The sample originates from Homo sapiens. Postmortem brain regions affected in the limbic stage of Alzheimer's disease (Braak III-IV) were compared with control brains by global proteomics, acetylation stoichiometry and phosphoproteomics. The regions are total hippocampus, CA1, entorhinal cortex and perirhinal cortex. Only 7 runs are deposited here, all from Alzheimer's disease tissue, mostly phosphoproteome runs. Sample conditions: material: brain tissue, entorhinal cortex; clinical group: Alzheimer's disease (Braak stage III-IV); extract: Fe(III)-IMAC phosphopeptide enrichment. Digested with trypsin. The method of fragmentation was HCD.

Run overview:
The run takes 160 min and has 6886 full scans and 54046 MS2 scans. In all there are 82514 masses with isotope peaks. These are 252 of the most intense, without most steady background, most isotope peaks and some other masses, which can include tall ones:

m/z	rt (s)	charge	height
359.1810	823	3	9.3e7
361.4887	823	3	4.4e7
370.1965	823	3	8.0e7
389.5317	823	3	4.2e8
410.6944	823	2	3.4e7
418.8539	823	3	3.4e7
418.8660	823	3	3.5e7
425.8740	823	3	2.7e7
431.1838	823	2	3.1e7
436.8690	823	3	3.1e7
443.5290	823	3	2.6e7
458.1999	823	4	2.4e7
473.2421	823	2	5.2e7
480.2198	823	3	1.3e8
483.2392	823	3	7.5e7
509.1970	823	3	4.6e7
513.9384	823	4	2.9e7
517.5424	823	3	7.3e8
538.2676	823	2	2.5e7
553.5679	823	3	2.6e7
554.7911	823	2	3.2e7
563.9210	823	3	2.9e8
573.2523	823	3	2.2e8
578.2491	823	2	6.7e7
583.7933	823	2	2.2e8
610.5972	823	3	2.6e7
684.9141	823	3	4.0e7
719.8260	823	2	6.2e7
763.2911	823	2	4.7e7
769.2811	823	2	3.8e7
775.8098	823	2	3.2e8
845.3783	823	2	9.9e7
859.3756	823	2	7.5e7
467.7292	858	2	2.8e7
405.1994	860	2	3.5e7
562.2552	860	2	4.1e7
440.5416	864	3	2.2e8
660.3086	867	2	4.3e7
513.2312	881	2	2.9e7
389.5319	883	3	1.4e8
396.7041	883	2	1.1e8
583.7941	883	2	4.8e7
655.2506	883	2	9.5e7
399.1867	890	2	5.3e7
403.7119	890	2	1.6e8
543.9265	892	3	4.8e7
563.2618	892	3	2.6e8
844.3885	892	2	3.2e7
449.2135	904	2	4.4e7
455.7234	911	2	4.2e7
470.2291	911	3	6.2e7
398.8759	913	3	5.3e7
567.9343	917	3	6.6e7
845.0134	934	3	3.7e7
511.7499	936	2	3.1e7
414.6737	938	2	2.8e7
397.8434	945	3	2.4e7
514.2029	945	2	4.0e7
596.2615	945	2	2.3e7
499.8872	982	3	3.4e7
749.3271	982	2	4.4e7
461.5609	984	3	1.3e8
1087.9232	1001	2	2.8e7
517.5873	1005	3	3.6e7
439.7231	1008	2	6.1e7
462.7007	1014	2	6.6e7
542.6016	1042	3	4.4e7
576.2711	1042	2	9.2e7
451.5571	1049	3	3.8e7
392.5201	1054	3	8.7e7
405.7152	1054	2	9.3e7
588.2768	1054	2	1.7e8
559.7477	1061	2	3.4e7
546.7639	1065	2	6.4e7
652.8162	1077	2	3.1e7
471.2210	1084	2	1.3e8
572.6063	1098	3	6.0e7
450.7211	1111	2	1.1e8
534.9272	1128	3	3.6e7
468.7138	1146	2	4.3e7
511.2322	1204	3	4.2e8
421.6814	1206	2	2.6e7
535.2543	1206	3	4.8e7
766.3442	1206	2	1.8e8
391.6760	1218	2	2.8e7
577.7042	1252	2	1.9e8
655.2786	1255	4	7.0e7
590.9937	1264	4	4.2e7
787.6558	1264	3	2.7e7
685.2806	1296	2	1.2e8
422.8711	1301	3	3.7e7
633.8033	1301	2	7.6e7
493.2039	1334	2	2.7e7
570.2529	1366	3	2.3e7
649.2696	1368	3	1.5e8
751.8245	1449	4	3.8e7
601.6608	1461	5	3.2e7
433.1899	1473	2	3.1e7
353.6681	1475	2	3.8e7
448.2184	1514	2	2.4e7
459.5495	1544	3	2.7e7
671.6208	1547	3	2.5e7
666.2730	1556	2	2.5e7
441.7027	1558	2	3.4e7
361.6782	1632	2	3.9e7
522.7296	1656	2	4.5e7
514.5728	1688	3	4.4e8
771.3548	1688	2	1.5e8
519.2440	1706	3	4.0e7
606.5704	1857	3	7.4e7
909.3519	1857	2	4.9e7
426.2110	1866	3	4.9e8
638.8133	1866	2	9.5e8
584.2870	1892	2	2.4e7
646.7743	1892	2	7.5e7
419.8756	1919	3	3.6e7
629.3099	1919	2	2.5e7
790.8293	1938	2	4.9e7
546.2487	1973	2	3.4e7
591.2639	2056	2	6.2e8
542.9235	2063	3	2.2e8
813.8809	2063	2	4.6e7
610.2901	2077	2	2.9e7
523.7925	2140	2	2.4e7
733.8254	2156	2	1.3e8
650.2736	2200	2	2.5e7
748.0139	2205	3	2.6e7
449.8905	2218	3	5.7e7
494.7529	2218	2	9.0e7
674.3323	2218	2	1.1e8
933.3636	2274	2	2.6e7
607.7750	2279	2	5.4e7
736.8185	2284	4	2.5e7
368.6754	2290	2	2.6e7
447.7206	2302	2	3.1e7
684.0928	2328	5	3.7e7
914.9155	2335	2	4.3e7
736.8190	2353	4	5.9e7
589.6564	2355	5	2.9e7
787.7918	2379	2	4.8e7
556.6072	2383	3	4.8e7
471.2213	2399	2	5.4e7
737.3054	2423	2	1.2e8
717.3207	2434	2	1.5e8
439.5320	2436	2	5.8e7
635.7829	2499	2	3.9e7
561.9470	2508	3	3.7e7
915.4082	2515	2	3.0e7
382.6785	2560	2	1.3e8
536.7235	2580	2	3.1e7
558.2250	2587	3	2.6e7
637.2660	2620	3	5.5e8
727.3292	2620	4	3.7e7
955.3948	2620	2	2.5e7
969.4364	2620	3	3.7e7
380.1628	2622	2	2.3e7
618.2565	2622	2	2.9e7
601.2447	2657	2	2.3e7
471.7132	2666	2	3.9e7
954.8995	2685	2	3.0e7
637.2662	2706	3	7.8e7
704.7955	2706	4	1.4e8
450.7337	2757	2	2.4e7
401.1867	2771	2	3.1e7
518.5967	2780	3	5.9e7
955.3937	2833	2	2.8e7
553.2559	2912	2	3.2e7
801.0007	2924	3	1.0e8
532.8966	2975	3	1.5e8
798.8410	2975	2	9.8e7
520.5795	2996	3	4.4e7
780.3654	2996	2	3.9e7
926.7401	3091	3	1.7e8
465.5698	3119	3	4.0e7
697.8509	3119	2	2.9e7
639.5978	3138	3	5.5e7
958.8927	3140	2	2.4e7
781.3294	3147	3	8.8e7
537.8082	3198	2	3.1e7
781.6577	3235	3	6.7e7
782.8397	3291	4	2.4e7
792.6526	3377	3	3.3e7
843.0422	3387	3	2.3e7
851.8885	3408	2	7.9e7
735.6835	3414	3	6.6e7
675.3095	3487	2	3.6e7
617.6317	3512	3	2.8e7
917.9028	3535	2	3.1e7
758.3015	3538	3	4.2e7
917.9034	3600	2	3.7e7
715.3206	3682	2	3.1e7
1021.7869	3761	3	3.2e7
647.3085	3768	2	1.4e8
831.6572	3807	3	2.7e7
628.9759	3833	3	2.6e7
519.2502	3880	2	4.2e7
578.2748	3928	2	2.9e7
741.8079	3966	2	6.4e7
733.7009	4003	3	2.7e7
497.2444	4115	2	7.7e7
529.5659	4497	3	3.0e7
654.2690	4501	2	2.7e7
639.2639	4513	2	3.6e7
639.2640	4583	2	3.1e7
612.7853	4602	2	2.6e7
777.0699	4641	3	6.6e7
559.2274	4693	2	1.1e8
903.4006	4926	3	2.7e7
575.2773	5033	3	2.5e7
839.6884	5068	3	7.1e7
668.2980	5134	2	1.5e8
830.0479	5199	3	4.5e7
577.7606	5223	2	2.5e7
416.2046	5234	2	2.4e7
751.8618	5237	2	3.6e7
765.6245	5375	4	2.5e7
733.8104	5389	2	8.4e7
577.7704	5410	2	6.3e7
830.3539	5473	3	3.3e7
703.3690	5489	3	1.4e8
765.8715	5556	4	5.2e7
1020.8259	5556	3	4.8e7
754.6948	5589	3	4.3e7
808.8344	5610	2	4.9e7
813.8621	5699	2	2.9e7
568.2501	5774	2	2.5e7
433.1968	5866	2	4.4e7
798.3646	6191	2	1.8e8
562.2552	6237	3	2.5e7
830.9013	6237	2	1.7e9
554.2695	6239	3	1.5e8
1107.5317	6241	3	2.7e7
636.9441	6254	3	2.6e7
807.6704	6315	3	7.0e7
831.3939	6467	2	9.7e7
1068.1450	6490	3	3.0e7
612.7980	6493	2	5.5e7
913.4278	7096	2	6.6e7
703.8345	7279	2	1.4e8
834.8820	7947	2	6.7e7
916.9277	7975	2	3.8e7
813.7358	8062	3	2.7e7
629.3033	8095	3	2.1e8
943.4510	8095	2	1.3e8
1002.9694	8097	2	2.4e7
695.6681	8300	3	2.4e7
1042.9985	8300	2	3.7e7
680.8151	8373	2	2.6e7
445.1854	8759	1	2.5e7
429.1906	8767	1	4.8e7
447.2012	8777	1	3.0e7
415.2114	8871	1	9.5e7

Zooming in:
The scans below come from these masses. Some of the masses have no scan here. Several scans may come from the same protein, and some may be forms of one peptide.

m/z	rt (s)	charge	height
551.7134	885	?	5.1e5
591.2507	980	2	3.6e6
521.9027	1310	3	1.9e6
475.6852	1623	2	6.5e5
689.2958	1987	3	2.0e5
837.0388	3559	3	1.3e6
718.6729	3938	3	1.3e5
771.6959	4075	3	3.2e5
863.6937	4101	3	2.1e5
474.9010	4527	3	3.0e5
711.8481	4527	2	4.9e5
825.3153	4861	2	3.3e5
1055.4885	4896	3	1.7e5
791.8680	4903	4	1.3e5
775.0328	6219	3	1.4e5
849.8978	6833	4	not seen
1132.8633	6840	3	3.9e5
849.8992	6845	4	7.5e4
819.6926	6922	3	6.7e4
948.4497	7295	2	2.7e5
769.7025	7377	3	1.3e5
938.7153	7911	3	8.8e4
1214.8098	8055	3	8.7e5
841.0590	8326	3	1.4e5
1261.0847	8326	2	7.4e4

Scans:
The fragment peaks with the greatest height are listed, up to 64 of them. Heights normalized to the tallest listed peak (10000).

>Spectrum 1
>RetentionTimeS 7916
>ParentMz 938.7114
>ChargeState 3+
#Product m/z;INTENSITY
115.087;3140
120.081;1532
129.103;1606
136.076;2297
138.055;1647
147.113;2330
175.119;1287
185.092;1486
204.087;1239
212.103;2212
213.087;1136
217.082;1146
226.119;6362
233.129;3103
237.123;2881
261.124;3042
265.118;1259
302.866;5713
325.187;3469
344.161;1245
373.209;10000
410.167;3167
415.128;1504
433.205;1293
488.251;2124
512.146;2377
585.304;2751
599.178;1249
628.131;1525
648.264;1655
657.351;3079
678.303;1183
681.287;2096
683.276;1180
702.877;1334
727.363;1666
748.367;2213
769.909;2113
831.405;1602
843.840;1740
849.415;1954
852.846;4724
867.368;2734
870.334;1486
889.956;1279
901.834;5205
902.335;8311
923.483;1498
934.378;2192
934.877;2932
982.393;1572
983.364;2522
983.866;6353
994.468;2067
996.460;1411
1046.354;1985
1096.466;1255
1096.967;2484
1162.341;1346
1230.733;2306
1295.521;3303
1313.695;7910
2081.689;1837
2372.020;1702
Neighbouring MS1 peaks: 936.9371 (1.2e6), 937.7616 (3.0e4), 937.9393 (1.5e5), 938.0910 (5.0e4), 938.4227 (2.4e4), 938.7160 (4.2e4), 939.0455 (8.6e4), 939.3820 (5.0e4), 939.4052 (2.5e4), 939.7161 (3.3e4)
Rank 1: YTPYPNLYPDQS[Phospho]PSEDWTM[Oxidation]EER (90%)
Source protein: H(+)/Cl(-) exchange transporter 6 (CLCN6, P51797)
Peaks accounted for:
  175.119 y_1
  433.205 y_3
  681.287 y_5
  867.368 y_6
  982.393 y_7
  1295.521 y_10
  648.264 y_10(2+)
  901.834 y_14(2+)
  983.364 y_15(2+)
  265.118 b_2
  849.415 b_7
  852.846 y_14-98(2+)
  934.378 y_15-98(2+)
  1096.466 y_18-98(2+)
  344.161 b_3-18
  831.405 b_7-18
  994.468 b_8-18
  237.123 a_2
  325.187 int. PNL
  488.251 int. YPNL
  585.304 int. PYPNL
  748.367 int. PYPNLY
  136.076 imm Y
  902.335 y_14(2+) isotope
  934.877 y_15-98(2+) isotope
  1096.967 y_18-98(2+) isotope

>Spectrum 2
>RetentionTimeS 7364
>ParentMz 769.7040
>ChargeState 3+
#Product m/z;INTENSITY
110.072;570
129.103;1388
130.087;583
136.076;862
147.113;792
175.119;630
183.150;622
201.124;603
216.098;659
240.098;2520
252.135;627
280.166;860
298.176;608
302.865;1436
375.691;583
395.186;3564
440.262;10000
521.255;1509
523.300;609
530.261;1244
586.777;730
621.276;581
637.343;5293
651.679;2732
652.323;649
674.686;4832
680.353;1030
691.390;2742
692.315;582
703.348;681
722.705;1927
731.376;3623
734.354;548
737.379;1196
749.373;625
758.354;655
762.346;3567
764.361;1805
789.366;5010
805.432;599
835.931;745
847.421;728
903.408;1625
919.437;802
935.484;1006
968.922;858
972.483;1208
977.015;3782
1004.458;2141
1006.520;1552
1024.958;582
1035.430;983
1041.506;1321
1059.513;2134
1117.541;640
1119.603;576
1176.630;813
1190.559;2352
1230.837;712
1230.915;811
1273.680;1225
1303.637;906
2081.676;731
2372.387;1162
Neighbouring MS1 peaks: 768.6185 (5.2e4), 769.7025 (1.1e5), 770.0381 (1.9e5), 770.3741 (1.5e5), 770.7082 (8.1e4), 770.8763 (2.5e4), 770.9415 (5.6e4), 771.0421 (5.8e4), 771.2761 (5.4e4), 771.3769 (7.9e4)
Rank 1: KSDC[Carbamidomethyl]TGLPLSMLTNPAT[Phospho]PPAR (99%)
Source protein: PiggyBac transposable element-derived protein 5 (PGBD5, Q8N414)
Peaks accounted for:
  175.119 y_1
  440.262 y_4
  621.276 y_5
  692.315 y_6
  789.366 y_7
  395.186 y_7(2+)
  903.408 y_8
  1004.458 y_9
  1117.541 y_10
  762.346 b_7
  972.483 b_9
  1059.513 b_10
  530.261 b_10(2+)
  1190.559 b_11
  1303.637 b_12
  652.323 b_12(2+)
  523.300 y_5-98
  691.390 y_7-98
  805.432 y_8-98
  1041.506 b_10-18
  521.255 b_10-18(2+)
  586.777 b_11-18(2+)
  734.354 a_7
  201.124 int. LS
  216.098 int. TN
  280.166 int. PLS-18
  298.176 int. PLS

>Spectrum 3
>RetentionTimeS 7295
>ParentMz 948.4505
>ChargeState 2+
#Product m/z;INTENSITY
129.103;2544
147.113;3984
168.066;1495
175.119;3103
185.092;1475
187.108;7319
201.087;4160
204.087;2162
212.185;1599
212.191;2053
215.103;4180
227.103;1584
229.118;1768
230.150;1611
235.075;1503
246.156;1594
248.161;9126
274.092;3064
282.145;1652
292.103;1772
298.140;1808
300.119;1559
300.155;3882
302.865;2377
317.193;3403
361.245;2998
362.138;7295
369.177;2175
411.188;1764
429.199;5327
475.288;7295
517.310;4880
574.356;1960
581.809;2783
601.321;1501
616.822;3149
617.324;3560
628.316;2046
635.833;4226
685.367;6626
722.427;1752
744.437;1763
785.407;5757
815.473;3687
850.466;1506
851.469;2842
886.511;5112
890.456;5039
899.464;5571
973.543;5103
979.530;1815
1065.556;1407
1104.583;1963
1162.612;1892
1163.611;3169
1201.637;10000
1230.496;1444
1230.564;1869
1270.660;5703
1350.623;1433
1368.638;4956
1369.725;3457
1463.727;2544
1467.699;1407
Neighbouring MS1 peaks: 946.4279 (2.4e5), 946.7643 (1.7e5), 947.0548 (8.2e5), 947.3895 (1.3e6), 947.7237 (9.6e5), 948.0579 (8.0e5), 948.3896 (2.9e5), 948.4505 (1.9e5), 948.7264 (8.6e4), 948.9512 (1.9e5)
Rank 1: EVAEVS[Phospho]PMSAANISIAAR (99%)
Source protein: Voltage-dependent N-type calcium channel subunit alpha-1B (CACNA1B, Q00975)
Peaks accounted for:
  175.119 y_1
  246.156 y_2
  317.193 y_3
  517.310 y_5
  744.437 y_7
  815.473 y_8
  886.511 y_9
  973.543 y_10
  1104.583 y_11
  1201.637 y_12
  601.321 y_12(2+)
  1368.638 y_13
  1467.699 y_14
  229.118 b_2
  300.155 b_3
  429.199 b_4
  1270.660 y_13-98
  1350.623 y_13-18
  635.833 y_13-98(2+)
  1369.725 y_14-98
  685.367 y_14-98(2+)
  785.407 y_16-98(2+)
  282.145 b_3-18
  411.188 b_4-18
  899.464 precursor-98(2+)
  201.087 int. AE

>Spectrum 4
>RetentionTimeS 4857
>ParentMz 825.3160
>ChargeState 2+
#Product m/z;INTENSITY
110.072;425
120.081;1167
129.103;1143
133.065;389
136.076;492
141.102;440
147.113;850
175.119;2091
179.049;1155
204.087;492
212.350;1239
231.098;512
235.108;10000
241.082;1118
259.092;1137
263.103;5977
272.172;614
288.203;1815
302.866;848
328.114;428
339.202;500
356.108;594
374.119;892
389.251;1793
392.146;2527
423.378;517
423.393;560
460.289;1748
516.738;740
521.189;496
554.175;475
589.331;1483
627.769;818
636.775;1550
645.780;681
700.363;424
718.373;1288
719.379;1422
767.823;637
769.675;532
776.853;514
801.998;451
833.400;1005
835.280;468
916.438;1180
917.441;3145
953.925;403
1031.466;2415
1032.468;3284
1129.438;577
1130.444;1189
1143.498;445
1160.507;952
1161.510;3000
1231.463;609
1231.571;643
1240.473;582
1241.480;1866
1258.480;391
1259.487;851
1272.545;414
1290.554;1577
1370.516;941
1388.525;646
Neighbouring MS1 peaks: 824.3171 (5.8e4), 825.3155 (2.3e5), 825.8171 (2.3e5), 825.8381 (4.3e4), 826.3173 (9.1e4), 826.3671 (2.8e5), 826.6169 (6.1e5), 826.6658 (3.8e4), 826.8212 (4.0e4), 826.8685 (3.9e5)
Rank 1: DFEEDT[Phospho]DEEATLR (99%)
Source protein: Polyadenylate-binding protein 1-like 2 (PABPC1L2A, Q5JQF8)
Peaks accounted for:
  175.119 y_1
  288.203 y_2
  389.251 y_3
  460.289 y_4
  589.331 y_5
  718.373 y_6
  833.400 y_7
  1129.438 y_9
  1258.480 y_10
  263.103 b_2
  392.146 b_3
  521.189 b_4
  700.363 y_6-18
  916.438 y_8-98
  1031.466 y_9-98
  1160.507 y_10-98
  1240.473 y_10-18
  235.108 a_2
  231.098 int. EE-28
  241.082 int. EE-18
  259.092 int. EE
  356.108 int. EED-18
  374.119 int. EED
  120.081 imm F

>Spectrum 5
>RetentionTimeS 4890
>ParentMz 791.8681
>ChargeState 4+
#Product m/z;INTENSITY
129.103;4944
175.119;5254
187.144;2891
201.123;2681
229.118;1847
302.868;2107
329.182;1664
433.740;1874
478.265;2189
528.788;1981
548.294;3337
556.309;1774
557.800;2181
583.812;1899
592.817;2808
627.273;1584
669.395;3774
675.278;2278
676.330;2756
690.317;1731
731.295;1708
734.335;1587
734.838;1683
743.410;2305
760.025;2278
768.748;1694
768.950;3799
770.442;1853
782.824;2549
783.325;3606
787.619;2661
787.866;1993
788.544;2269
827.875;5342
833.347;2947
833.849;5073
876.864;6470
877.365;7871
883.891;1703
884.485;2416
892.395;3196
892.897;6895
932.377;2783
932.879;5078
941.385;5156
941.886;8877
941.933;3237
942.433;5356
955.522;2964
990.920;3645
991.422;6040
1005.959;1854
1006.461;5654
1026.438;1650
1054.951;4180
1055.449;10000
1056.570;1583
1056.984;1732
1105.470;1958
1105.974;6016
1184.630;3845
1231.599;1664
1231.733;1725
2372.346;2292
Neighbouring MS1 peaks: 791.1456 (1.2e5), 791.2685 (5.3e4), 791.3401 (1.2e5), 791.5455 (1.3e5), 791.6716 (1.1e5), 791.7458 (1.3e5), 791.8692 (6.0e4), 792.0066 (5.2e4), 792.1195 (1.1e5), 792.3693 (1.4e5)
Rank 1: KAEGVALTNATGAVESTSQAGDRGS[Phospho]VSSYDR (90%)
Source protein: Protein kinase C and casein kinase substrate in neurons protein 1 (PACSIN1, Q9BY11)
Peaks accounted for:
  175.119 y_1
  627.273 y_5
  675.278 y_12(2+)
  782.824 y_14(2+)
  833.347 y_15(2+)
  876.864 y_16(2+)
  941.385 y_17(2+)
  990.920 y_18(2+)
  1026.438 y_19(2+)
  1054.951 y_20(2+)
  1105.470 y_21(2+)
  329.182 b_3
  556.309 b_6
  669.395 b_7
  770.442 b_8
  884.485 b_9
  955.522 b_10
  478.265 b_10(2+)
  1056.570 b_11
  528.788 b_11(2+)
  1184.630 b_13
  592.817 b_13(2+)
  690.317 y_13-98(2+)
  827.875 y_16-98(2+)
  892.395 y_17-98(2+)
  932.377 y_17-18(2+)
  932.879 y_17-17(2+)
  941.933 y_18-98(2+)
  1005.959 y_20-98(2+)
  433.740 b_9-18(2+)
  548.294 b_12-18(2+)
  583.812 b_13-18(2+)
  787.619 precursor-17(4+)
  201.123 int. VE-28
  229.118 int. VE
  783.325 y_14(2+) isotope
  787.866 precursor-17(4+) isotope
  833.849 y_15(2+) isotope
  877.365 y_16(2+) isotope
  941.886 y_17(2+) isotope
  942.433 y_18-98(2+) isotope
  991.422 y_18(2+) isotope
  1055.449 y_20(2+) isotope

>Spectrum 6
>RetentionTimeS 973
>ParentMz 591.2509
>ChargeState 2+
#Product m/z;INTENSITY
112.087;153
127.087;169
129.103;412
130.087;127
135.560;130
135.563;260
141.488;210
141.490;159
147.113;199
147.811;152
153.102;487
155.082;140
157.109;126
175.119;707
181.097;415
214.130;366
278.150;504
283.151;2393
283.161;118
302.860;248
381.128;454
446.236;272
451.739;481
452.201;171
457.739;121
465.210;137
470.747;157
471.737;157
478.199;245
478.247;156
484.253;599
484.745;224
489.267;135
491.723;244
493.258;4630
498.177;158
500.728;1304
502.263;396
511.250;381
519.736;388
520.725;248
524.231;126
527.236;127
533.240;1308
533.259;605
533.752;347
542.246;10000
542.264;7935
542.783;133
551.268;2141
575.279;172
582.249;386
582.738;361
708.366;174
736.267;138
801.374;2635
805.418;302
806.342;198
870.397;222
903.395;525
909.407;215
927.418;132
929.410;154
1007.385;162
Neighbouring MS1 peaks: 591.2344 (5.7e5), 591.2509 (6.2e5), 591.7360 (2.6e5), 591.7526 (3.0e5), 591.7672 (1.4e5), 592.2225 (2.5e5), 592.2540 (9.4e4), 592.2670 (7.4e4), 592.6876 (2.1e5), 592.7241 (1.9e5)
Rank 1: RGS[Phospho]PEEAAER (99%)
Source protein: Voltage-dependent N-type calcium channel subunit alpha-1B (CACNA1B, Q00975)
Peaks accounted for:
  175.119 y_1
  446.236 y_4
  575.279 y_5
  801.374 y_7
  214.130 b_2
  381.128 b_3
  736.267 b_6
  1007.385 b_9
  157.109 y_1-18
  870.397 y_8-98
  927.418 y_9-98
  283.151 b_3-98
  909.407 b_9-98
  542.264 precursor-98(2+)
  582.249 precursor-18(2+)
  582.738 precursor-17(2+)
  112.087 imm R-17

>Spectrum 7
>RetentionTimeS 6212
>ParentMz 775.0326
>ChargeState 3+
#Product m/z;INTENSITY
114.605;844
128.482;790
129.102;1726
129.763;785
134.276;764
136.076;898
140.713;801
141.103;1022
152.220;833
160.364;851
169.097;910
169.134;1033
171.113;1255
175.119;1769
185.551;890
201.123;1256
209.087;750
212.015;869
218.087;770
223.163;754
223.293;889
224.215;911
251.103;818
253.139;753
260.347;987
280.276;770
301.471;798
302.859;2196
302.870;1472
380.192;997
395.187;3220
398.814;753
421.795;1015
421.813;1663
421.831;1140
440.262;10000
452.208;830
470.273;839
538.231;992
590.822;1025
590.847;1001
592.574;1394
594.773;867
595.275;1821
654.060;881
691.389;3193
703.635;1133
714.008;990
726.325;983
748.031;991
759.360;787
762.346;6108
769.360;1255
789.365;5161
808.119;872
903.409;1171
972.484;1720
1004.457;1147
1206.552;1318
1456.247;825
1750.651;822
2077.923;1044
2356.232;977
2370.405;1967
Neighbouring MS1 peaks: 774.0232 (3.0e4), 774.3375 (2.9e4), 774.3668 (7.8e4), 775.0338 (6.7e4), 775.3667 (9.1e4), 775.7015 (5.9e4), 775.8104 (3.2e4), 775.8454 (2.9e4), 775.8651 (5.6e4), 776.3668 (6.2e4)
Compared with scan 2, this peptide measures about 15.99 Da heavier. The peaks in common include that scan's b_7, b_9, y_1, y_4, y_7, y_7(2+), y_8 and y_9. Shifted by that mass: scan 2's b_11 to 1206.552.
Rank 1: KSDC[Carbamidomethyl]TGLPLSM[Oxidation]LTNPAT[Phospho]PPAR (90%)
Source protein: PiggyBac transposable element-derived protein 5 (PGBD5, Q8N414)
Peaks accounted for:
  175.119 y_1
  440.262 y_4
  789.365 y_7
  395.187 y_7(2+)
  903.409 y_8
  452.208 y_8(2+)
  1004.457 y_9
  762.346 b_7
  972.484 b_9
  1206.552 b_11
  2077.923 b_19
  691.389 y_7-98
  594.773 b_11-18(2+)
  759.360 b_14-17(2+)
  769.360 precursor-17(3+)
  141.103 int. PA-28
  169.097 int. PA
  171.113 int. GL
  201.123 int. LS

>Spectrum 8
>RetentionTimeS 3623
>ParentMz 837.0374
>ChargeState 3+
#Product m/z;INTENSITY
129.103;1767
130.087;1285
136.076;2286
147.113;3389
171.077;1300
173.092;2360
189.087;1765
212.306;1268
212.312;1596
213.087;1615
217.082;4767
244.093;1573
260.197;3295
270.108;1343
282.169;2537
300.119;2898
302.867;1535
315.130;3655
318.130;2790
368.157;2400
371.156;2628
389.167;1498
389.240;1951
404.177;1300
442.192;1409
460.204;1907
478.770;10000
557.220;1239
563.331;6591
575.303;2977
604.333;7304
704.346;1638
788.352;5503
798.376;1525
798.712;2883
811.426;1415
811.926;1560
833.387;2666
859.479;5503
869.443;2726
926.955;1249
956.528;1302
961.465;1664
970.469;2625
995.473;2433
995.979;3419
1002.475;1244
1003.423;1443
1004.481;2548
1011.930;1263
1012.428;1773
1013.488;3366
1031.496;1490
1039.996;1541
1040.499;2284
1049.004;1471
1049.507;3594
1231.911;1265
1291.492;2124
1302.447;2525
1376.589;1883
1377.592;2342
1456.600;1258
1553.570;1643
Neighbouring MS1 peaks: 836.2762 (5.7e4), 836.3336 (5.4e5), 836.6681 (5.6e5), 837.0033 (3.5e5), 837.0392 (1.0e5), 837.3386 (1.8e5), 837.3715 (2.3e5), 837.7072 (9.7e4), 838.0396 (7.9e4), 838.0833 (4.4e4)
Rank 1: SSSAASS[Phospho]DDEREPPGPPGAAPPPPR (40%); alternatively SSSAAS[Phospho]SDDEREPPGPPGAAPPPPR (25%); alternatively S[Phospho]SSAASSDDEREPPGPPGAAPPPPR (10%); alternatively SSS[Phospho]AASSDDEREPPGPPGAAPPPPR (5%)
Source protein: PiggyBac transposable element-derived protein 5 (PGBD5, Q8N414)
Fragments explained for the leading candidate:
  563.331 y_5
  282.169 y_5(2+)
  859.479 y_9
  956.528 y_10
  478.770 y_10(2+)
  604.333 y_13(2+)
  811.426 y_16(2+)
  404.177 b_5
  1302.447 b_12
  1553.570 b_15
  1004.481 y_20-98(2+)
  1039.996 y_21-98(2+)
  244.093 b_3-18
  315.130 b_4-18
  811.926 y_16(2+) isotope
  1040.499 y_21-98(2+) isotope

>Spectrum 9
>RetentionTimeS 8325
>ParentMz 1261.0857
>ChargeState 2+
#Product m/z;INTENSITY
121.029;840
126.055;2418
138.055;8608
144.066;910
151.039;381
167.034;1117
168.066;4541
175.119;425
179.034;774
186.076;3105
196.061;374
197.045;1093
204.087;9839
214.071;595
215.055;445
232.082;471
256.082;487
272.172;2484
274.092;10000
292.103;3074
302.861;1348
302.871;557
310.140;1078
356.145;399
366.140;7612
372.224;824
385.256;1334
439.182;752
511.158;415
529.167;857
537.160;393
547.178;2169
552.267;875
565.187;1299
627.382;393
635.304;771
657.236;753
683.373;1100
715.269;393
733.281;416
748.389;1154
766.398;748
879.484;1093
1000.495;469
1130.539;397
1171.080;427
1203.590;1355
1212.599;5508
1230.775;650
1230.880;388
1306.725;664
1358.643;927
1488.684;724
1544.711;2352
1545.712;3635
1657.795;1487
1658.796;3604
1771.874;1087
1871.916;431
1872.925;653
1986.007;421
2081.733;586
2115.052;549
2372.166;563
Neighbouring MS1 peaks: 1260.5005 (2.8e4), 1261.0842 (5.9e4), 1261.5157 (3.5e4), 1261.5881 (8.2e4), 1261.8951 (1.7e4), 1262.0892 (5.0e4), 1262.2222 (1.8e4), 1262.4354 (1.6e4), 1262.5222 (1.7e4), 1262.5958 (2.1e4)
Rank 1: T[Phospho]PEELTILGETQEEEDEILPR (90%)
Source protein: H(+)/Cl(-) exchange transporter 6 (CLCN6, P51797)
Peaks accounted for:
  175.119 y_1
  272.172 y_2
  385.256 y_3
  627.382 y_5
  1000.495 y_8
  1358.643 y_11
  1544.711 y_13
  1657.795 y_14
  1871.916 y_16
  537.160 b_4
  310.140 b_3-98
  439.182 b_4-98
  552.267 b_5-98
  733.281 b_6-18
  766.398 b_7-98
  879.484 b_8-98
  1545.712 y_13 isotope
  1872.925 y_16 isotope

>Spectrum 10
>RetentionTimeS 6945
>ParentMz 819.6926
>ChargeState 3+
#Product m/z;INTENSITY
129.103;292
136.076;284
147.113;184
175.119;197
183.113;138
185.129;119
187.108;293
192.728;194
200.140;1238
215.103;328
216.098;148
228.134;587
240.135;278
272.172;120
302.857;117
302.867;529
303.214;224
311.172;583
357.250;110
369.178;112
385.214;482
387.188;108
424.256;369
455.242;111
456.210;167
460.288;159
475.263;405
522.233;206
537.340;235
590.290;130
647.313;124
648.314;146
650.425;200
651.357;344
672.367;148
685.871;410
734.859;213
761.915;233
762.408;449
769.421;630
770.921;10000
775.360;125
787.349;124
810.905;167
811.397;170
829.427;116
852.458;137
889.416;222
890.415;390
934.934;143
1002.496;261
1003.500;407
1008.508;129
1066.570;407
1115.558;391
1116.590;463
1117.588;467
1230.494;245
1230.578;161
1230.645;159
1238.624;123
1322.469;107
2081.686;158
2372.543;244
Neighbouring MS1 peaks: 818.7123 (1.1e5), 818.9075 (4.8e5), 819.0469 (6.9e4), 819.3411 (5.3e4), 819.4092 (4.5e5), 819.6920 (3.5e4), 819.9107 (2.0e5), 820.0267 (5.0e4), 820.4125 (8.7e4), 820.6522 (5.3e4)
Rank 1: DVATS[Phospho]PISPTENNTT[Phospho]PPDALTR (35%); alternatively DVATSPIS[Phospho]PTENNTT[Phospho]PPDALTR (30%); alternatively DVATS[Phospho]PIS[Phospho]PTENNTTPPDALTR (5%)
Source protein: Serine/threonine-protein kinase PAK 1 (PAK1, Q13153), if the peptide is right
Fragments explained for the leading candidate:
  175.119 y_1
  460.288 y_4
  672.367 y_6
  769.421 y_7
  385.214 y_7(2+)
  215.103 b_2
  387.188 b_4
  852.458 y_8-98
  369.178 b_4-18
  456.210 b_5-98
  187.108 a_2

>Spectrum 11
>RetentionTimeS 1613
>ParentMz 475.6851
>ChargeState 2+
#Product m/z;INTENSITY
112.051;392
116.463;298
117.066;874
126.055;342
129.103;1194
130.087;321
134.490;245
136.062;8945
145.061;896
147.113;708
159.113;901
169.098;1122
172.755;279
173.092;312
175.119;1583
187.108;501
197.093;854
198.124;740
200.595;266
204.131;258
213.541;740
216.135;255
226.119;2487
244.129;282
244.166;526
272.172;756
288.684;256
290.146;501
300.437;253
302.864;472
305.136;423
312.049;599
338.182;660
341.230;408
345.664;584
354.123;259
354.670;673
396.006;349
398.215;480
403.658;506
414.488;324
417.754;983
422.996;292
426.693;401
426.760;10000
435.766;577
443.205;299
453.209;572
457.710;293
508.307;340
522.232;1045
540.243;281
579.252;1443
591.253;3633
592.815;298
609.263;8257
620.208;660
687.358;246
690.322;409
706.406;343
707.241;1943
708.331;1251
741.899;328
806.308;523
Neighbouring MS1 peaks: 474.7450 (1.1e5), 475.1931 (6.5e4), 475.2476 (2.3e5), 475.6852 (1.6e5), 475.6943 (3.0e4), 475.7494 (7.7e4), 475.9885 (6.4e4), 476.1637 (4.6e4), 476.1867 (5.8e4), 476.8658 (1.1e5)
Rank 1: GSVSS[Phospho]YDR (90%); alternatively GSVS[Phospho]SYDR (10%)
Source protein: Protein kinase C and casein kinase substrate in neurons protein 1 (PACSIN1, Q9BY11)
Fragments explained for the leading candidate:
  175.119 y_1
  290.146 y_2
  453.209 y_3
  620.208 y_4
  707.241 y_5
  354.123 y_5(2+)
  806.308 y_6
  403.658 y_6(2+)
  145.061 b_2
  244.129 b_3
  522.232 y_4-98
  609.263 y_5-98
  305.136 y_5-98(2+)
  708.331 y_6-98
  354.670 y_6-98(2+)
  226.119 b_3-18
  117.066 a_2
  216.135 a_3
  426.693 precursor-98(2+)

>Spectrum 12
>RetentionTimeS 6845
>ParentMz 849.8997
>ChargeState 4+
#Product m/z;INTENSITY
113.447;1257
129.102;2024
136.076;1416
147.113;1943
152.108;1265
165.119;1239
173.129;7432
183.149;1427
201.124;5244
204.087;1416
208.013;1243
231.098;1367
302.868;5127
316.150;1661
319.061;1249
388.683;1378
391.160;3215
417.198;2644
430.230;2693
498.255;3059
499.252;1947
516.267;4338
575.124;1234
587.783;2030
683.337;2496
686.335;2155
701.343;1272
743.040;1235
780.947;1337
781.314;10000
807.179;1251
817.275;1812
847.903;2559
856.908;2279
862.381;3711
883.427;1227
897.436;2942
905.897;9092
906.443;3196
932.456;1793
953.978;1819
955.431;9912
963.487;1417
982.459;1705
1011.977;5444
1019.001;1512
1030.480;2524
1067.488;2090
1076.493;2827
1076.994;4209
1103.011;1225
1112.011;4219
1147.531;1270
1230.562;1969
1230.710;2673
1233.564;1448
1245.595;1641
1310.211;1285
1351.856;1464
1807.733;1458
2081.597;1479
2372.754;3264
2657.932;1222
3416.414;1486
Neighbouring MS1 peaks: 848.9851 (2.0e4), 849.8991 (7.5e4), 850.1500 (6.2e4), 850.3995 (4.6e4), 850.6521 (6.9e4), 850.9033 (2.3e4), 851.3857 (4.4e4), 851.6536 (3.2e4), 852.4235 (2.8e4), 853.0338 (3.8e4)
Rank 1: TVTDVSTIDGNAAELVSGRPVSDTTEPSS[Phospho]PEGK (85%)
Source protein: Isoform 6 of PALM2-AKAP2 fusion protein (PALM2AKAP2, Q9Y2D5-8) (or a close relative)
Peaks accounted for:
  147.113 y_1
  430.230 y_4
  781.314 y_7
  391.160 y_7(2+)
  862.381 y_16(2+)
  905.897 y_17(2+)
  955.431 y_18(2+)
  1011.977 y_19(2+)
  1076.493 y_20(2+)
  1112.011 y_21(2+)
  1147.531 y_22(2+)
  201.124 b_2
  417.198 b_4
  516.267 b_5
  932.456 b_9
  1245.595 b_13
  129.102 y_1-18
  316.150 y_3-17
  499.252 y_5-98
  683.337 y_7-98
  856.908 y_17-98(2+)
  906.443 y_18-98(2+)
  1067.488 y_20-18(2+)
  1103.011 y_21-18(2+)
  498.255 b_5-18
  686.335 b_7-18
  173.129 a_2
  231.098 int. TE
  1076.994 y_20(2+) isotope

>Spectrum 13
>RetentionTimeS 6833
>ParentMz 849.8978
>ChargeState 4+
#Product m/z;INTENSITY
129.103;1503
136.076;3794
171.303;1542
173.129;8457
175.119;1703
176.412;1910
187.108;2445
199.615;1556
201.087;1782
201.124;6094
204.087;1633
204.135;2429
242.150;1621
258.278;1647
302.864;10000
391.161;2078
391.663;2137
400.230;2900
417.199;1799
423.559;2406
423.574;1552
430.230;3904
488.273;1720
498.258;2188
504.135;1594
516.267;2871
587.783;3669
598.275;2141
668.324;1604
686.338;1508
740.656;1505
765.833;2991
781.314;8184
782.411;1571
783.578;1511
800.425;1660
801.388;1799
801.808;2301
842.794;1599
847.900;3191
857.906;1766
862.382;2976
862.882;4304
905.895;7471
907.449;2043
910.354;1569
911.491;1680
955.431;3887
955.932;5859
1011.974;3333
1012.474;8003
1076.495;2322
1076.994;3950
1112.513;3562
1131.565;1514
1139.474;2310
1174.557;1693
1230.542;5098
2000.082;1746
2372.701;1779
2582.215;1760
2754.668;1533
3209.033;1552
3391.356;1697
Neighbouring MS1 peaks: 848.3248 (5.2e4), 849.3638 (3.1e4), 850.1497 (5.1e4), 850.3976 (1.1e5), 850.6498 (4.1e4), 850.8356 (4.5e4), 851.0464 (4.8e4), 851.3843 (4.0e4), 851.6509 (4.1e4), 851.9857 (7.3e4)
The same precursor as scan 12 and at about the same time. The peaks in common include that scan's y_4, y_7, y_7(2+), y_16(2+), y_17(2+), y_18(2+), y_19(2+) and y_20(2+).
Rank 1: TVTDVSTIDGNAAELVSGRPVSDTTEPSS[Phospho]PEGK (75%); alternatively TVTDVSTIDGNAAELVSGRPVSDTTEPS[Phospho]SPEGK (15%)
Source protein: Isoform 6 of PALM2-AKAP2 fusion protein (PALM2AKAP2, Q9Y2D5-8) (or a close relative)
Fragments explained for the leading candidate:
  204.135 y_2
  430.230 y_4
  781.314 y_7
  391.161 y_7(2+)
  910.354 y_8
  862.382 y_16(2+)
  905.895 y_17(2+)
  955.431 y_18(2+)
  1011.974 y_19(2+)
  1076.495 y_20(2+)
  201.124 b_2
  417.199 b_4
  516.267 b_5
  1174.557 b_12
  129.103 y_1-18
  187.108 y_2-17
  498.258 b_5-18
  686.338 b_7-18
  173.129 a_2
  488.273 a_5
  400.230 int. VSGR
  862.882 y_16(2+) isotope
  955.932 y_18(2+) isotope
  1076.994 y_20(2+) isotope

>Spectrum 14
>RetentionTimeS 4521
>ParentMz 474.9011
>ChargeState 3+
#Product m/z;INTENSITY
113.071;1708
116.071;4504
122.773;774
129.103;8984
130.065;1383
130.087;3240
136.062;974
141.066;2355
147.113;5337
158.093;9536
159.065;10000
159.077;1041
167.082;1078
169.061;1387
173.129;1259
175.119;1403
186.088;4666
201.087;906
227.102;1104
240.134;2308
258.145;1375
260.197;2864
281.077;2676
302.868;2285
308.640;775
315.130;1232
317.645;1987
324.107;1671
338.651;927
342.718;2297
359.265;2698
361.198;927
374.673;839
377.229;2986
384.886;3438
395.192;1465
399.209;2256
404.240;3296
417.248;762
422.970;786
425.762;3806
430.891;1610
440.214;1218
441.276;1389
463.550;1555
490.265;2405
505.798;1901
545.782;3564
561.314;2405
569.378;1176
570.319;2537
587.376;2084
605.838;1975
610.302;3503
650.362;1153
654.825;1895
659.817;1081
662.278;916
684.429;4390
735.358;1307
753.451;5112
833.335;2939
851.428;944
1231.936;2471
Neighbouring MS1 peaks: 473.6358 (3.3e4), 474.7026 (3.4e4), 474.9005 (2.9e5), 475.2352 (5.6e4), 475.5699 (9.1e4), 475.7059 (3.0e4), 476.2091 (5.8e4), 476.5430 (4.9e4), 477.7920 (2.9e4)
Rank 1: NAEEKS[Phospho]PLDVLK (99%)
Source protein: Voltage-dependent N-type calcium channel subunit alpha-1B (CACNA1B, Q00975)
Peaks accounted for:
  147.113 y_1
  260.197 y_2
  359.265 y_3
  587.376 y_5
  684.429 y_6
  342.718 y_6(2+)
  851.428 y_7
  490.265 y_8(2+)
  654.825 y_11(2+)
  186.088 b_2
  315.130 b_3
  129.103 y_1-18
  130.087 y_1-17
  753.451 y_7-98
  377.229 y_7-98(2+)
  441.276 y_8-98(2+)
  505.798 y_9-98(2+)
  545.782 y_9-18(2+)
  570.319 y_10-98(2+)
  610.302 y_10-18(2+)
  605.838 y_11-98(2+)
  169.061 b_2-17
  158.093 a_2
  201.087 int. AE
  240.134 int. EK-18
  258.145 int. EK

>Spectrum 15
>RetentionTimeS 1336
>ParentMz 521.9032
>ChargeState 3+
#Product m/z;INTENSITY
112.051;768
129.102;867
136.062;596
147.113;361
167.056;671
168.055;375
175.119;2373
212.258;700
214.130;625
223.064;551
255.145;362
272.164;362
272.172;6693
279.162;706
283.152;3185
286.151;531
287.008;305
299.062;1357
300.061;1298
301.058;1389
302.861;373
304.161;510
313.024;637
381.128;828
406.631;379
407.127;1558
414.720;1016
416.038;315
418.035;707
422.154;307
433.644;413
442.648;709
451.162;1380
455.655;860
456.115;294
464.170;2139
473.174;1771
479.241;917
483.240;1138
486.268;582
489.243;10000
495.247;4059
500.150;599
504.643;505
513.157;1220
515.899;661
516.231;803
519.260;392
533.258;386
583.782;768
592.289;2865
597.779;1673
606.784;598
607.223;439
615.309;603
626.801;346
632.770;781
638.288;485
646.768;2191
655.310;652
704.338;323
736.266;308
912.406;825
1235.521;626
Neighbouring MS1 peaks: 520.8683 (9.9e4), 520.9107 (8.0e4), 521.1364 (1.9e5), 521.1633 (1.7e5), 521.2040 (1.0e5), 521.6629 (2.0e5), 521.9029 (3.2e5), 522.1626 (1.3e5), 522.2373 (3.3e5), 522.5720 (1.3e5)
Against scan 6, this peptide measures about 382.20 Da heavier. Shared peaks include scan 6's b_2, b_3, b_6 and y_1.
Rank 1: RGS[Phospho]PEEAAEREPR (99%)
Source protein: Voltage-dependent N-type calcium channel subunit alpha-1B (CACNA1B, Q00975)
Peaks accounted for:
  175.119 y_1
  272.172 y_2
  279.162 y_4(2+)
  414.720 y_7(2+)
  479.241 y_8(2+)
  592.289 y_10(2+)
  214.130 b_2
  381.128 b_3
  607.223 b_5
  736.266 b_6
  646.768 b_11(2+)
  255.145 y_2-17
  626.801 y_11-98(2+)
  655.310 y_12-98(2+)
  283.152 b_3-98
  638.288 b_6-98
  533.258 b_10-98(2+)
  597.779 b_11-98(2+)
  489.243 precursor-98(3+)
  515.899 precursor-18(3+)
  516.231 precursor-17(3+)
  286.151 int. ER

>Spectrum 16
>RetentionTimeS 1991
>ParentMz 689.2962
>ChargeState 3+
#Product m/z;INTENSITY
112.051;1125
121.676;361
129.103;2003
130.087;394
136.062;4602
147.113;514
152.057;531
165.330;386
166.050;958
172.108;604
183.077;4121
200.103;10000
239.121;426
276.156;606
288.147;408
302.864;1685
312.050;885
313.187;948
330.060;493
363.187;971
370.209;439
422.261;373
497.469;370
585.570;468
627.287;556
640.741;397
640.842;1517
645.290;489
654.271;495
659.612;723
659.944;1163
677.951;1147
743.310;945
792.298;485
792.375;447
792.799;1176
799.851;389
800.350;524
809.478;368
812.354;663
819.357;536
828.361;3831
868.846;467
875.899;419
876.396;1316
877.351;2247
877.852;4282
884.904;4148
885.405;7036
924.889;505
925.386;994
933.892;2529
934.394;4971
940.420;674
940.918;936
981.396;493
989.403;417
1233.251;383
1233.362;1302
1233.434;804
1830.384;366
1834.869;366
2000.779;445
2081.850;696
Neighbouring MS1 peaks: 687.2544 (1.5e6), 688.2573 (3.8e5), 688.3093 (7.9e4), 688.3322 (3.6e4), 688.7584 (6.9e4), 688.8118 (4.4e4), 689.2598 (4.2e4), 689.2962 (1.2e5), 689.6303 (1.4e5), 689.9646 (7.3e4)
Rank 1: AQLGINEDHS[Phospho]EGDEKSEK (90%)
Source protein: Cytospin-A (SPECC1L, Q69YQ0)
Peaks accounted for:
  147.113 y_1
  276.156 y_2
  363.187 y_3
  792.375 y_7
  792.298 y_13(2+)
  877.351 y_15(2+)
  933.892 y_16(2+)
  200.103 b_2
  313.187 b_3
  370.209 b_4
  129.103 y_1-18
  130.087 y_1-17
  743.310 y_13-98(2+)
  799.851 y_14-98(2+)
  828.361 y_15-98(2+)
  868.846 y_15-17(2+)
  884.904 y_16-98(2+)
  924.889 y_16-18(2+)
  925.386 y_16-17(2+)
  989.403 y_17-17(2+)
  183.077 b_2-17
  172.108 a_2
  800.350 y_14-98(2+) isotope
  877.852 y_15(2+) isotope
  885.405 y_16-98(2+) isotope
  934.394 y_16(2+) isotope

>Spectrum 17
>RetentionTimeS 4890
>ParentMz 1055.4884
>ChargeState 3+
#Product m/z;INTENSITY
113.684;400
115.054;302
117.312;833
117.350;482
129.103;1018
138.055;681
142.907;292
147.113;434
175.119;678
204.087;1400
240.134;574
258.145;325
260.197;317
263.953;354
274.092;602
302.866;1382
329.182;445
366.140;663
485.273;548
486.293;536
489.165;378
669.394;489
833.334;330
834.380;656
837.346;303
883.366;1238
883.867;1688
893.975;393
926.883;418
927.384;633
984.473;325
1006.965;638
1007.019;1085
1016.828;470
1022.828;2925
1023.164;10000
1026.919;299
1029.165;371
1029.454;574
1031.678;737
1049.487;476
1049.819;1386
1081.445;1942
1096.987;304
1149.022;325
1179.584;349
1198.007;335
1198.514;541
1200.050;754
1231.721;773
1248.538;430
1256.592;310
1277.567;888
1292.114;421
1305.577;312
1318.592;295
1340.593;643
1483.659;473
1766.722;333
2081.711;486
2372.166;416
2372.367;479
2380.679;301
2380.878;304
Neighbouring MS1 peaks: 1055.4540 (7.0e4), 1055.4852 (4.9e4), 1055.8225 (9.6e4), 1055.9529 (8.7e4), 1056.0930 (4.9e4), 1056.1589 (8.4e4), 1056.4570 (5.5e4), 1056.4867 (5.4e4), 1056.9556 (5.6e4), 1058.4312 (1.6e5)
Rank 1: KAEGVALTNATGAVESTSQAGDRGSVSS[Phospho]YDR (15%); alternatively KAEGVALTNATGAVESTSQAGDRGSVS[Phospho]SYDR (15%); alternatively KAEGVALTNATGAVESTSQAGDRGS[Phospho]VSSYDR (10%); alternatively KAEGVALTNATGAVESTS[Phospho]QAGDRGSVSSYDR (5%)
Source protein: Protein kinase C and casein kinase substrate in neurons protein 1 (PACSIN1, Q9BY11), if the peptide is right
Fragments explained for the leading candidate:
  175.119 y_1
  1198.007 y_23(2+)
  1248.538 y_24(2+)
  1340.593 y_26(2+)
  329.182 b_3
  485.273 b_5
  669.394 b_7
  1149.022 y_23-98(2+)
  1022.828 precursor-98(3+)
  1049.487 precursor-18(3+)
  1049.819 precursor-17(3+)
  1023.164 precursor-98(3+) isotope
  1198.514 y_23(2+) isotope

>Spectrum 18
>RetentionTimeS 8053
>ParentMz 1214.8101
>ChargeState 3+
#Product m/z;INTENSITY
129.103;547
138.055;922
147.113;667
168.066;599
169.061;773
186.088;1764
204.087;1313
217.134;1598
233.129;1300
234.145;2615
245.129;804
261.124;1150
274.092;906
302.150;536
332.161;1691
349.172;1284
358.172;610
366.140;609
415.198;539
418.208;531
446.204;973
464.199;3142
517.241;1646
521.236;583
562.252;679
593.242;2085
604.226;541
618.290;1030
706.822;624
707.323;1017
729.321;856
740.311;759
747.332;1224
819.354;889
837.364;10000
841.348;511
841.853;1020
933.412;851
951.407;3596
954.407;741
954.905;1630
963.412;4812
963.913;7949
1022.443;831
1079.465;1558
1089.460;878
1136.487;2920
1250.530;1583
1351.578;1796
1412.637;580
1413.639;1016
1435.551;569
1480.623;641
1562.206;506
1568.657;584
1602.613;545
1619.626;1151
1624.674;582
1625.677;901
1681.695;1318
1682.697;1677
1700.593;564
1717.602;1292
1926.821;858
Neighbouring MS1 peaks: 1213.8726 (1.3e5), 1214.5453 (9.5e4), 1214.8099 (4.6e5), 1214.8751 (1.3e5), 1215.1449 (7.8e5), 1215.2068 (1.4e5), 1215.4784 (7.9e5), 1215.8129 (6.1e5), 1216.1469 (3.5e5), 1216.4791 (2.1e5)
Rank 1: GQPYATEWSDDES[Phospho]GNPFGGSETNGGANPFEDDSK (50%); alternatively GQPYATEWS[Phospho]DDESGNPFGGSETNGGANPFEDDSK (45%)
Source protein: Protein kinase C and casein kinase substrate in neurons protein 1 (PACSIN1, Q9BY11)
Fragments explained for the leading candidate:
  147.113 y_1
  234.145 y_2
  349.172 y_3
  464.199 y_4
  593.242 y_5
  740.311 y_6
  837.364 y_7
  951.407 y_8
  1022.443 y_9
  1079.465 y_10
  1136.487 y_11
  1250.530 y_12
  1351.578 y_13
  1480.623 y_14
  1624.674 y_16
  1681.695 y_17
  841.348 y_17(2+)
  963.412 y_19(2+)
  186.088 b_2
  446.204 b_4
  517.241 b_5
  618.290 b_6
  747.332 b_7
  933.412 b_8
  1717.602 b_15
  129.103 y_1-18
  819.354 y_7-18
  954.407 y_19-18(2+)
  954.905 y_19-17(2+)
  169.061 b_2-17
  729.321 b_7-18
  1619.626 b_15-98
  418.208 a_4
  217.134 int. PF-28
  233.129 int. PY-28
  245.129 int. PF
  261.124 int. PY
  302.150 int. PFG
  332.161 int. PYA
  562.252 int. PYATE
  604.226 int. PFEDD
  841.853 y_17(2+) isotope
  963.913 y_19(2+) isotope
  1625.677 y_16 isotope
  1682.697 y_17 isotope

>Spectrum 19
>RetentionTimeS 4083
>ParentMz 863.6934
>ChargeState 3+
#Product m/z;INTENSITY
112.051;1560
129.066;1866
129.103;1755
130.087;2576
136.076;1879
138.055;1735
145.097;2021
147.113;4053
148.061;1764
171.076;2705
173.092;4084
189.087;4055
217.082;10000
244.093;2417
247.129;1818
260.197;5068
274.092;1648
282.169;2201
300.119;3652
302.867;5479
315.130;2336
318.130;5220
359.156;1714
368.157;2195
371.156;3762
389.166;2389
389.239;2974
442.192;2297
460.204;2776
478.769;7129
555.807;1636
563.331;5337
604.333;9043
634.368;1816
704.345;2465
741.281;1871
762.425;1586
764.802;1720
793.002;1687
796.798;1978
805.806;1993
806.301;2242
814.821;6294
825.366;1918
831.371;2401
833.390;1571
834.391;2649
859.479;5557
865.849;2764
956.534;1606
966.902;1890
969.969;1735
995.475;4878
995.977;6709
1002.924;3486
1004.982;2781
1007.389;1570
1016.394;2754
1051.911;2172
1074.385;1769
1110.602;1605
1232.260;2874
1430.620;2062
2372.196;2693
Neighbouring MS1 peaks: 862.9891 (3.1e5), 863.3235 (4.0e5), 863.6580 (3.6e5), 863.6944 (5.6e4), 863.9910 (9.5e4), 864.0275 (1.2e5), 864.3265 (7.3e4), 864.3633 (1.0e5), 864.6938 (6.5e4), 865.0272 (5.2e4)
Rank 1: SS[Phospho]SAAS[Phospho]SDDEREPPGPPGAAPPPPR (30%); alternatively S[Phospho]SSAAS[Phospho]SDDEREPPGPPGAAPPPPR (30%); alternatively SSS[Phospho]AAS[Phospho]SDDEREPPGPPGAAPPPPR (25%)
Source protein: PiggyBac transposable element-derived protein 5 (PGBD5, Q8N414)
Fragments explained for the leading candidate:
  563.331 y_5
  282.169 y_5(2+)
  634.368 y_6
  762.425 y_8
  859.479 y_9
  956.534 y_10
  478.769 y_10(2+)
  1110.602 y_12
  555.807 y_12(2+)
  604.333 y_13(2+)
  969.969 y_19(2+)
  244.093 b_3-98
  315.130 b_4-98

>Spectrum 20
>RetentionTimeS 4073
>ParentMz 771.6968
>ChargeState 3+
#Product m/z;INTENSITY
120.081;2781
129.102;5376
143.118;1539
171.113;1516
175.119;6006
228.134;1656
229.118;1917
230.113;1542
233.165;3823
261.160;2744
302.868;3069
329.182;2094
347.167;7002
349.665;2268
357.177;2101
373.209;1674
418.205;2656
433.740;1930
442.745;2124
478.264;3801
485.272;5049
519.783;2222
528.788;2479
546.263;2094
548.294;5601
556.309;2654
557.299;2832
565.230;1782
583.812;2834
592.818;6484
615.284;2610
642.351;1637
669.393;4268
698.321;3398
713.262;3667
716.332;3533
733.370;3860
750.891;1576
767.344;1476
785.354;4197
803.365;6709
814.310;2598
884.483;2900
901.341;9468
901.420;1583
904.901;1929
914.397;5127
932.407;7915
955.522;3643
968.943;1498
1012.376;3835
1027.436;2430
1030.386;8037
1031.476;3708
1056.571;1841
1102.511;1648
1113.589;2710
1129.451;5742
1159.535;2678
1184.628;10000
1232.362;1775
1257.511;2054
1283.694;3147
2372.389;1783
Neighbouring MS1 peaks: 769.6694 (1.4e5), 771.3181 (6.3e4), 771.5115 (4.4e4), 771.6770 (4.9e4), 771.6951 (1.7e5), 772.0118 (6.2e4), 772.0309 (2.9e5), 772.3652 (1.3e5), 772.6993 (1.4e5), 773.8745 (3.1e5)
Relative to scan 5, the neutral mass is about 851.37 Da lighter. The peaks in common include that scan's b_9, b_10, b_10(2+), b_11, b_11(2+), b_13, b_13(2+) and y_1. Shifted by that mass, divided by the ion's charge: scan 5's y_18(2+) to 565.230 (y_10(2+) here).
Rank 1: KAEGVALTNATGAVESTS[Phospho]QAGDR (99%)
Source protein: Protein kinase C and casein kinase substrate in neurons protein 1 (PACSIN1, Q9BY11)
Peaks accounted for:
  175.119 y_1
  347.167 y_3
  418.205 y_4
  546.263 y_5
  713.262 y_6
  814.310 y_7
  901.341 y_8
  1030.386 y_9
  1129.451 y_10
  565.230 y_10(2+)
  1257.511 y_12
  329.182 b_3
  485.272 b_5
  556.309 b_6
  669.393 b_7
  884.483 b_9
  442.745 b_9(2+)
  955.522 b_10
  478.264 b_10(2+)
  1056.571 b_11
  528.788 b_11(2+)
  1113.589 b_12
  557.299 b_12(2+)
  1184.628 b_13
  592.818 b_13(2+)
  1283.694 b_14
  642.351 b_14(2+)
  615.284 y_6-98
  716.332 y_7-98
  803.365 y_8-98
  932.407 y_9-98
  1012.376 y_9-18
  1031.476 y_10-98
  1102.511 y_11-98
  1159.535 y_12-98
  433.740 b_9-18(2+)
  519.783 b_11-18(2+)
  548.294 b_12-18(2+)
  583.812 b_13-18(2+)
  143.118 int. VA-28
  171.113 int. VA
  228.134 int. GVA
  229.118 int. VE
  230.113 int. ATG
  357.177 int. AEGV

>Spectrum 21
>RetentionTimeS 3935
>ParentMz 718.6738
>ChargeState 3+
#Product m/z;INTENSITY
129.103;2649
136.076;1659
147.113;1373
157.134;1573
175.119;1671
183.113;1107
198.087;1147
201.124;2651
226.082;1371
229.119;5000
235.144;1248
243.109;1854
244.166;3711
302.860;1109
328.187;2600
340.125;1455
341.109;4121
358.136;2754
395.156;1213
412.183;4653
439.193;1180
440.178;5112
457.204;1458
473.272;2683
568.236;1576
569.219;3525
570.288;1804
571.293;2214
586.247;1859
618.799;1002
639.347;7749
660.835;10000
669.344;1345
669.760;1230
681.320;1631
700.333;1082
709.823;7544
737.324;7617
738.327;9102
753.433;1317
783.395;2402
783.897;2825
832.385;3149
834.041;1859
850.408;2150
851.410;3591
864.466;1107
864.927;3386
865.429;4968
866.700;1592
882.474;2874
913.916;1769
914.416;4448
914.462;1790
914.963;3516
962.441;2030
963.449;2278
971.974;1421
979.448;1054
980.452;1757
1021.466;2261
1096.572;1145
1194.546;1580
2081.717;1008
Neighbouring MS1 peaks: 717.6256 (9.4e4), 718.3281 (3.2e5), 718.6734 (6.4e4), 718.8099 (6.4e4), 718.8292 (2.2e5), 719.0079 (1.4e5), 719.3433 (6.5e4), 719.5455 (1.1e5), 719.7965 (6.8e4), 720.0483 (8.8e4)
Rank 1: LDVYTQWHQQSQS[Phospho]TKPK (35%); alternatively LDVYTQWHQQS[Phospho]QSTKPK (35%); alternatively LDVYTQWHQQSQST[Phospho]KPK (20%)
Source protein: Palladin (PALLD, Q8WX93)
Fragments explained for the leading candidate:
  147.113 y_1
  244.166 y_2
  832.385 y_13(2+)
  913.916 y_14(2+)
  963.449 y_15(2+)
  229.119 b_2
  328.187 b_3
  129.103 y_1-18
  783.395 y_13-98(2+)
  864.927 y_14-98(2+)
  914.462 y_15-98(2+)
  971.974 y_16-98(2+)
  201.124 a_2
  136.076 imm Y
  783.897 y_13-98(2+) isotope
  865.429 y_14-98(2+) isotope
  914.963 y_15-98(2+) isotope

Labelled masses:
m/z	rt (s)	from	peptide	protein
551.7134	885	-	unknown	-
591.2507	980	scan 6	RGS[Phospho]PEEAAER	CACNA1B
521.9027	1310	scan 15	RGS[Phospho]PEEAAEREPR	CACNA1B
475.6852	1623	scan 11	GSVSS[Phospho]YDR (site uncertain)	PACSIN1
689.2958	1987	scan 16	AQLGINEDHS[Phospho]EGDEKSEK	SPECC1L
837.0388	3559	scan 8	SSSAASS[Phospho]DDEREPPGPPGAAPPPPR (site uncertain)	PGBD5
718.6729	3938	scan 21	LDVYTQWHQQSQS[Phospho]TKPK (site uncertain)	PALLD
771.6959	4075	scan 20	KAEGVALTNATGAVESTS[Phospho]QAGDR	PACSIN1
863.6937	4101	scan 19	SS[Phospho]SAAS[Phospho]SDDEREPPGPPGAAPPPPR (site uncertain)	PGBD5
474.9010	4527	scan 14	NAEEKS[Phospho]PLDVLK	CACNA1B
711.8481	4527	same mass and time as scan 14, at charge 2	NAEEKS[Phospho]PLDVLK	CACNA1B
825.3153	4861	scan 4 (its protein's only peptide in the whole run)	DFEEDT[Phospho]DEEATLR	PABPC1L2A (rests on one peptide)
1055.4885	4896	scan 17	KAEGVALTNATGAVESTSQAGDRGSVSS[Phospho]YDR (only a guess)	PACSIN1, if the peptide is right
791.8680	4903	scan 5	KAEGVALTNATGAVESTSQAGDRGS[Phospho]VSSYDR	PACSIN1
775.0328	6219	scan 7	KSDC[Carbamidomethyl]TGLPLSM[Oxidation]LTNPAT[Phospho]PPAR	PGBD5
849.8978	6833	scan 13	TVTDVSTIDGNAAELVSGRPVSDTTEPSS[Phospho]PEGK (site uncertain)	PALM2AKAP2 (or a close relative)
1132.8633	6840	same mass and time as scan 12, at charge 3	TVTDVSTIDGNAAELVSGRPVSDTTEPSS[Phospho]PEGK	PALM2AKAP2 (or a close relative)
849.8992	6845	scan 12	TVTDVSTIDGNAAELVSGRPVSDTTEPSS[Phospho]PEGK	PALM2AKAP2 (or a close relative)
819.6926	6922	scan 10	DVATS[Phospho]PISPTENNTT[Phospho]PPDALTR (only a guess)	PAK1, if the peptide is right
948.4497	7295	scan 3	EVAEVS[Phospho]PMSAANISIAAR	CACNA1B
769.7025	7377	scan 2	KSDC[Carbamidomethyl]TGLPLSMLTNPAT[Phospho]PPAR	PGBD5
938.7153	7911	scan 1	YTPYPNLYPDQS[Phospho]PSEDWTM[Oxidation]EER	CLCN6
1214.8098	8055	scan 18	GQPYATEWSDDES[Phospho]GNPFGGSETNGGANPFEDDSK (site uncertain)	PACSIN1
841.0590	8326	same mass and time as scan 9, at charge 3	T[Phospho]PEELTILGETQEEEDEILPR	CLCN6
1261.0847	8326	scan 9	T[Phospho]PEELTILGETQEEEDEILPR	CLCN6

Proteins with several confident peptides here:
- Scans 1 and 9: 2 peptides of H(+)/Cl(-) exchange transporter 6 (CLCN6, P51797). These scans cover residues 25-45 and 714-735 of its 869 residues.
- Scans 2, 7, 8 and 19: 2 peptides of PiggyBac transposable element-derived protein 5 (PGBD5, Q8N414). These scans cover residues 54-78 and 370-390 of its 524 residues.
- Scans 3, 6, 14 and 15: 4 peptides of Voltage-dependent N-type calcium channel subunit alpha-1B (CACNA1B, Q00975). These scans cover residues 406-417, 740-757 and 921-933 of its 2339 residues.
- Scans 5, 11, 18 and 20: 4 peptides of Protein kinase C and casein kinase substrate in neurons protein 1 (PACSIN1, Q9BY11). These scans cover residues 322-386 of its 444 residues. Scan 17 may belong here too.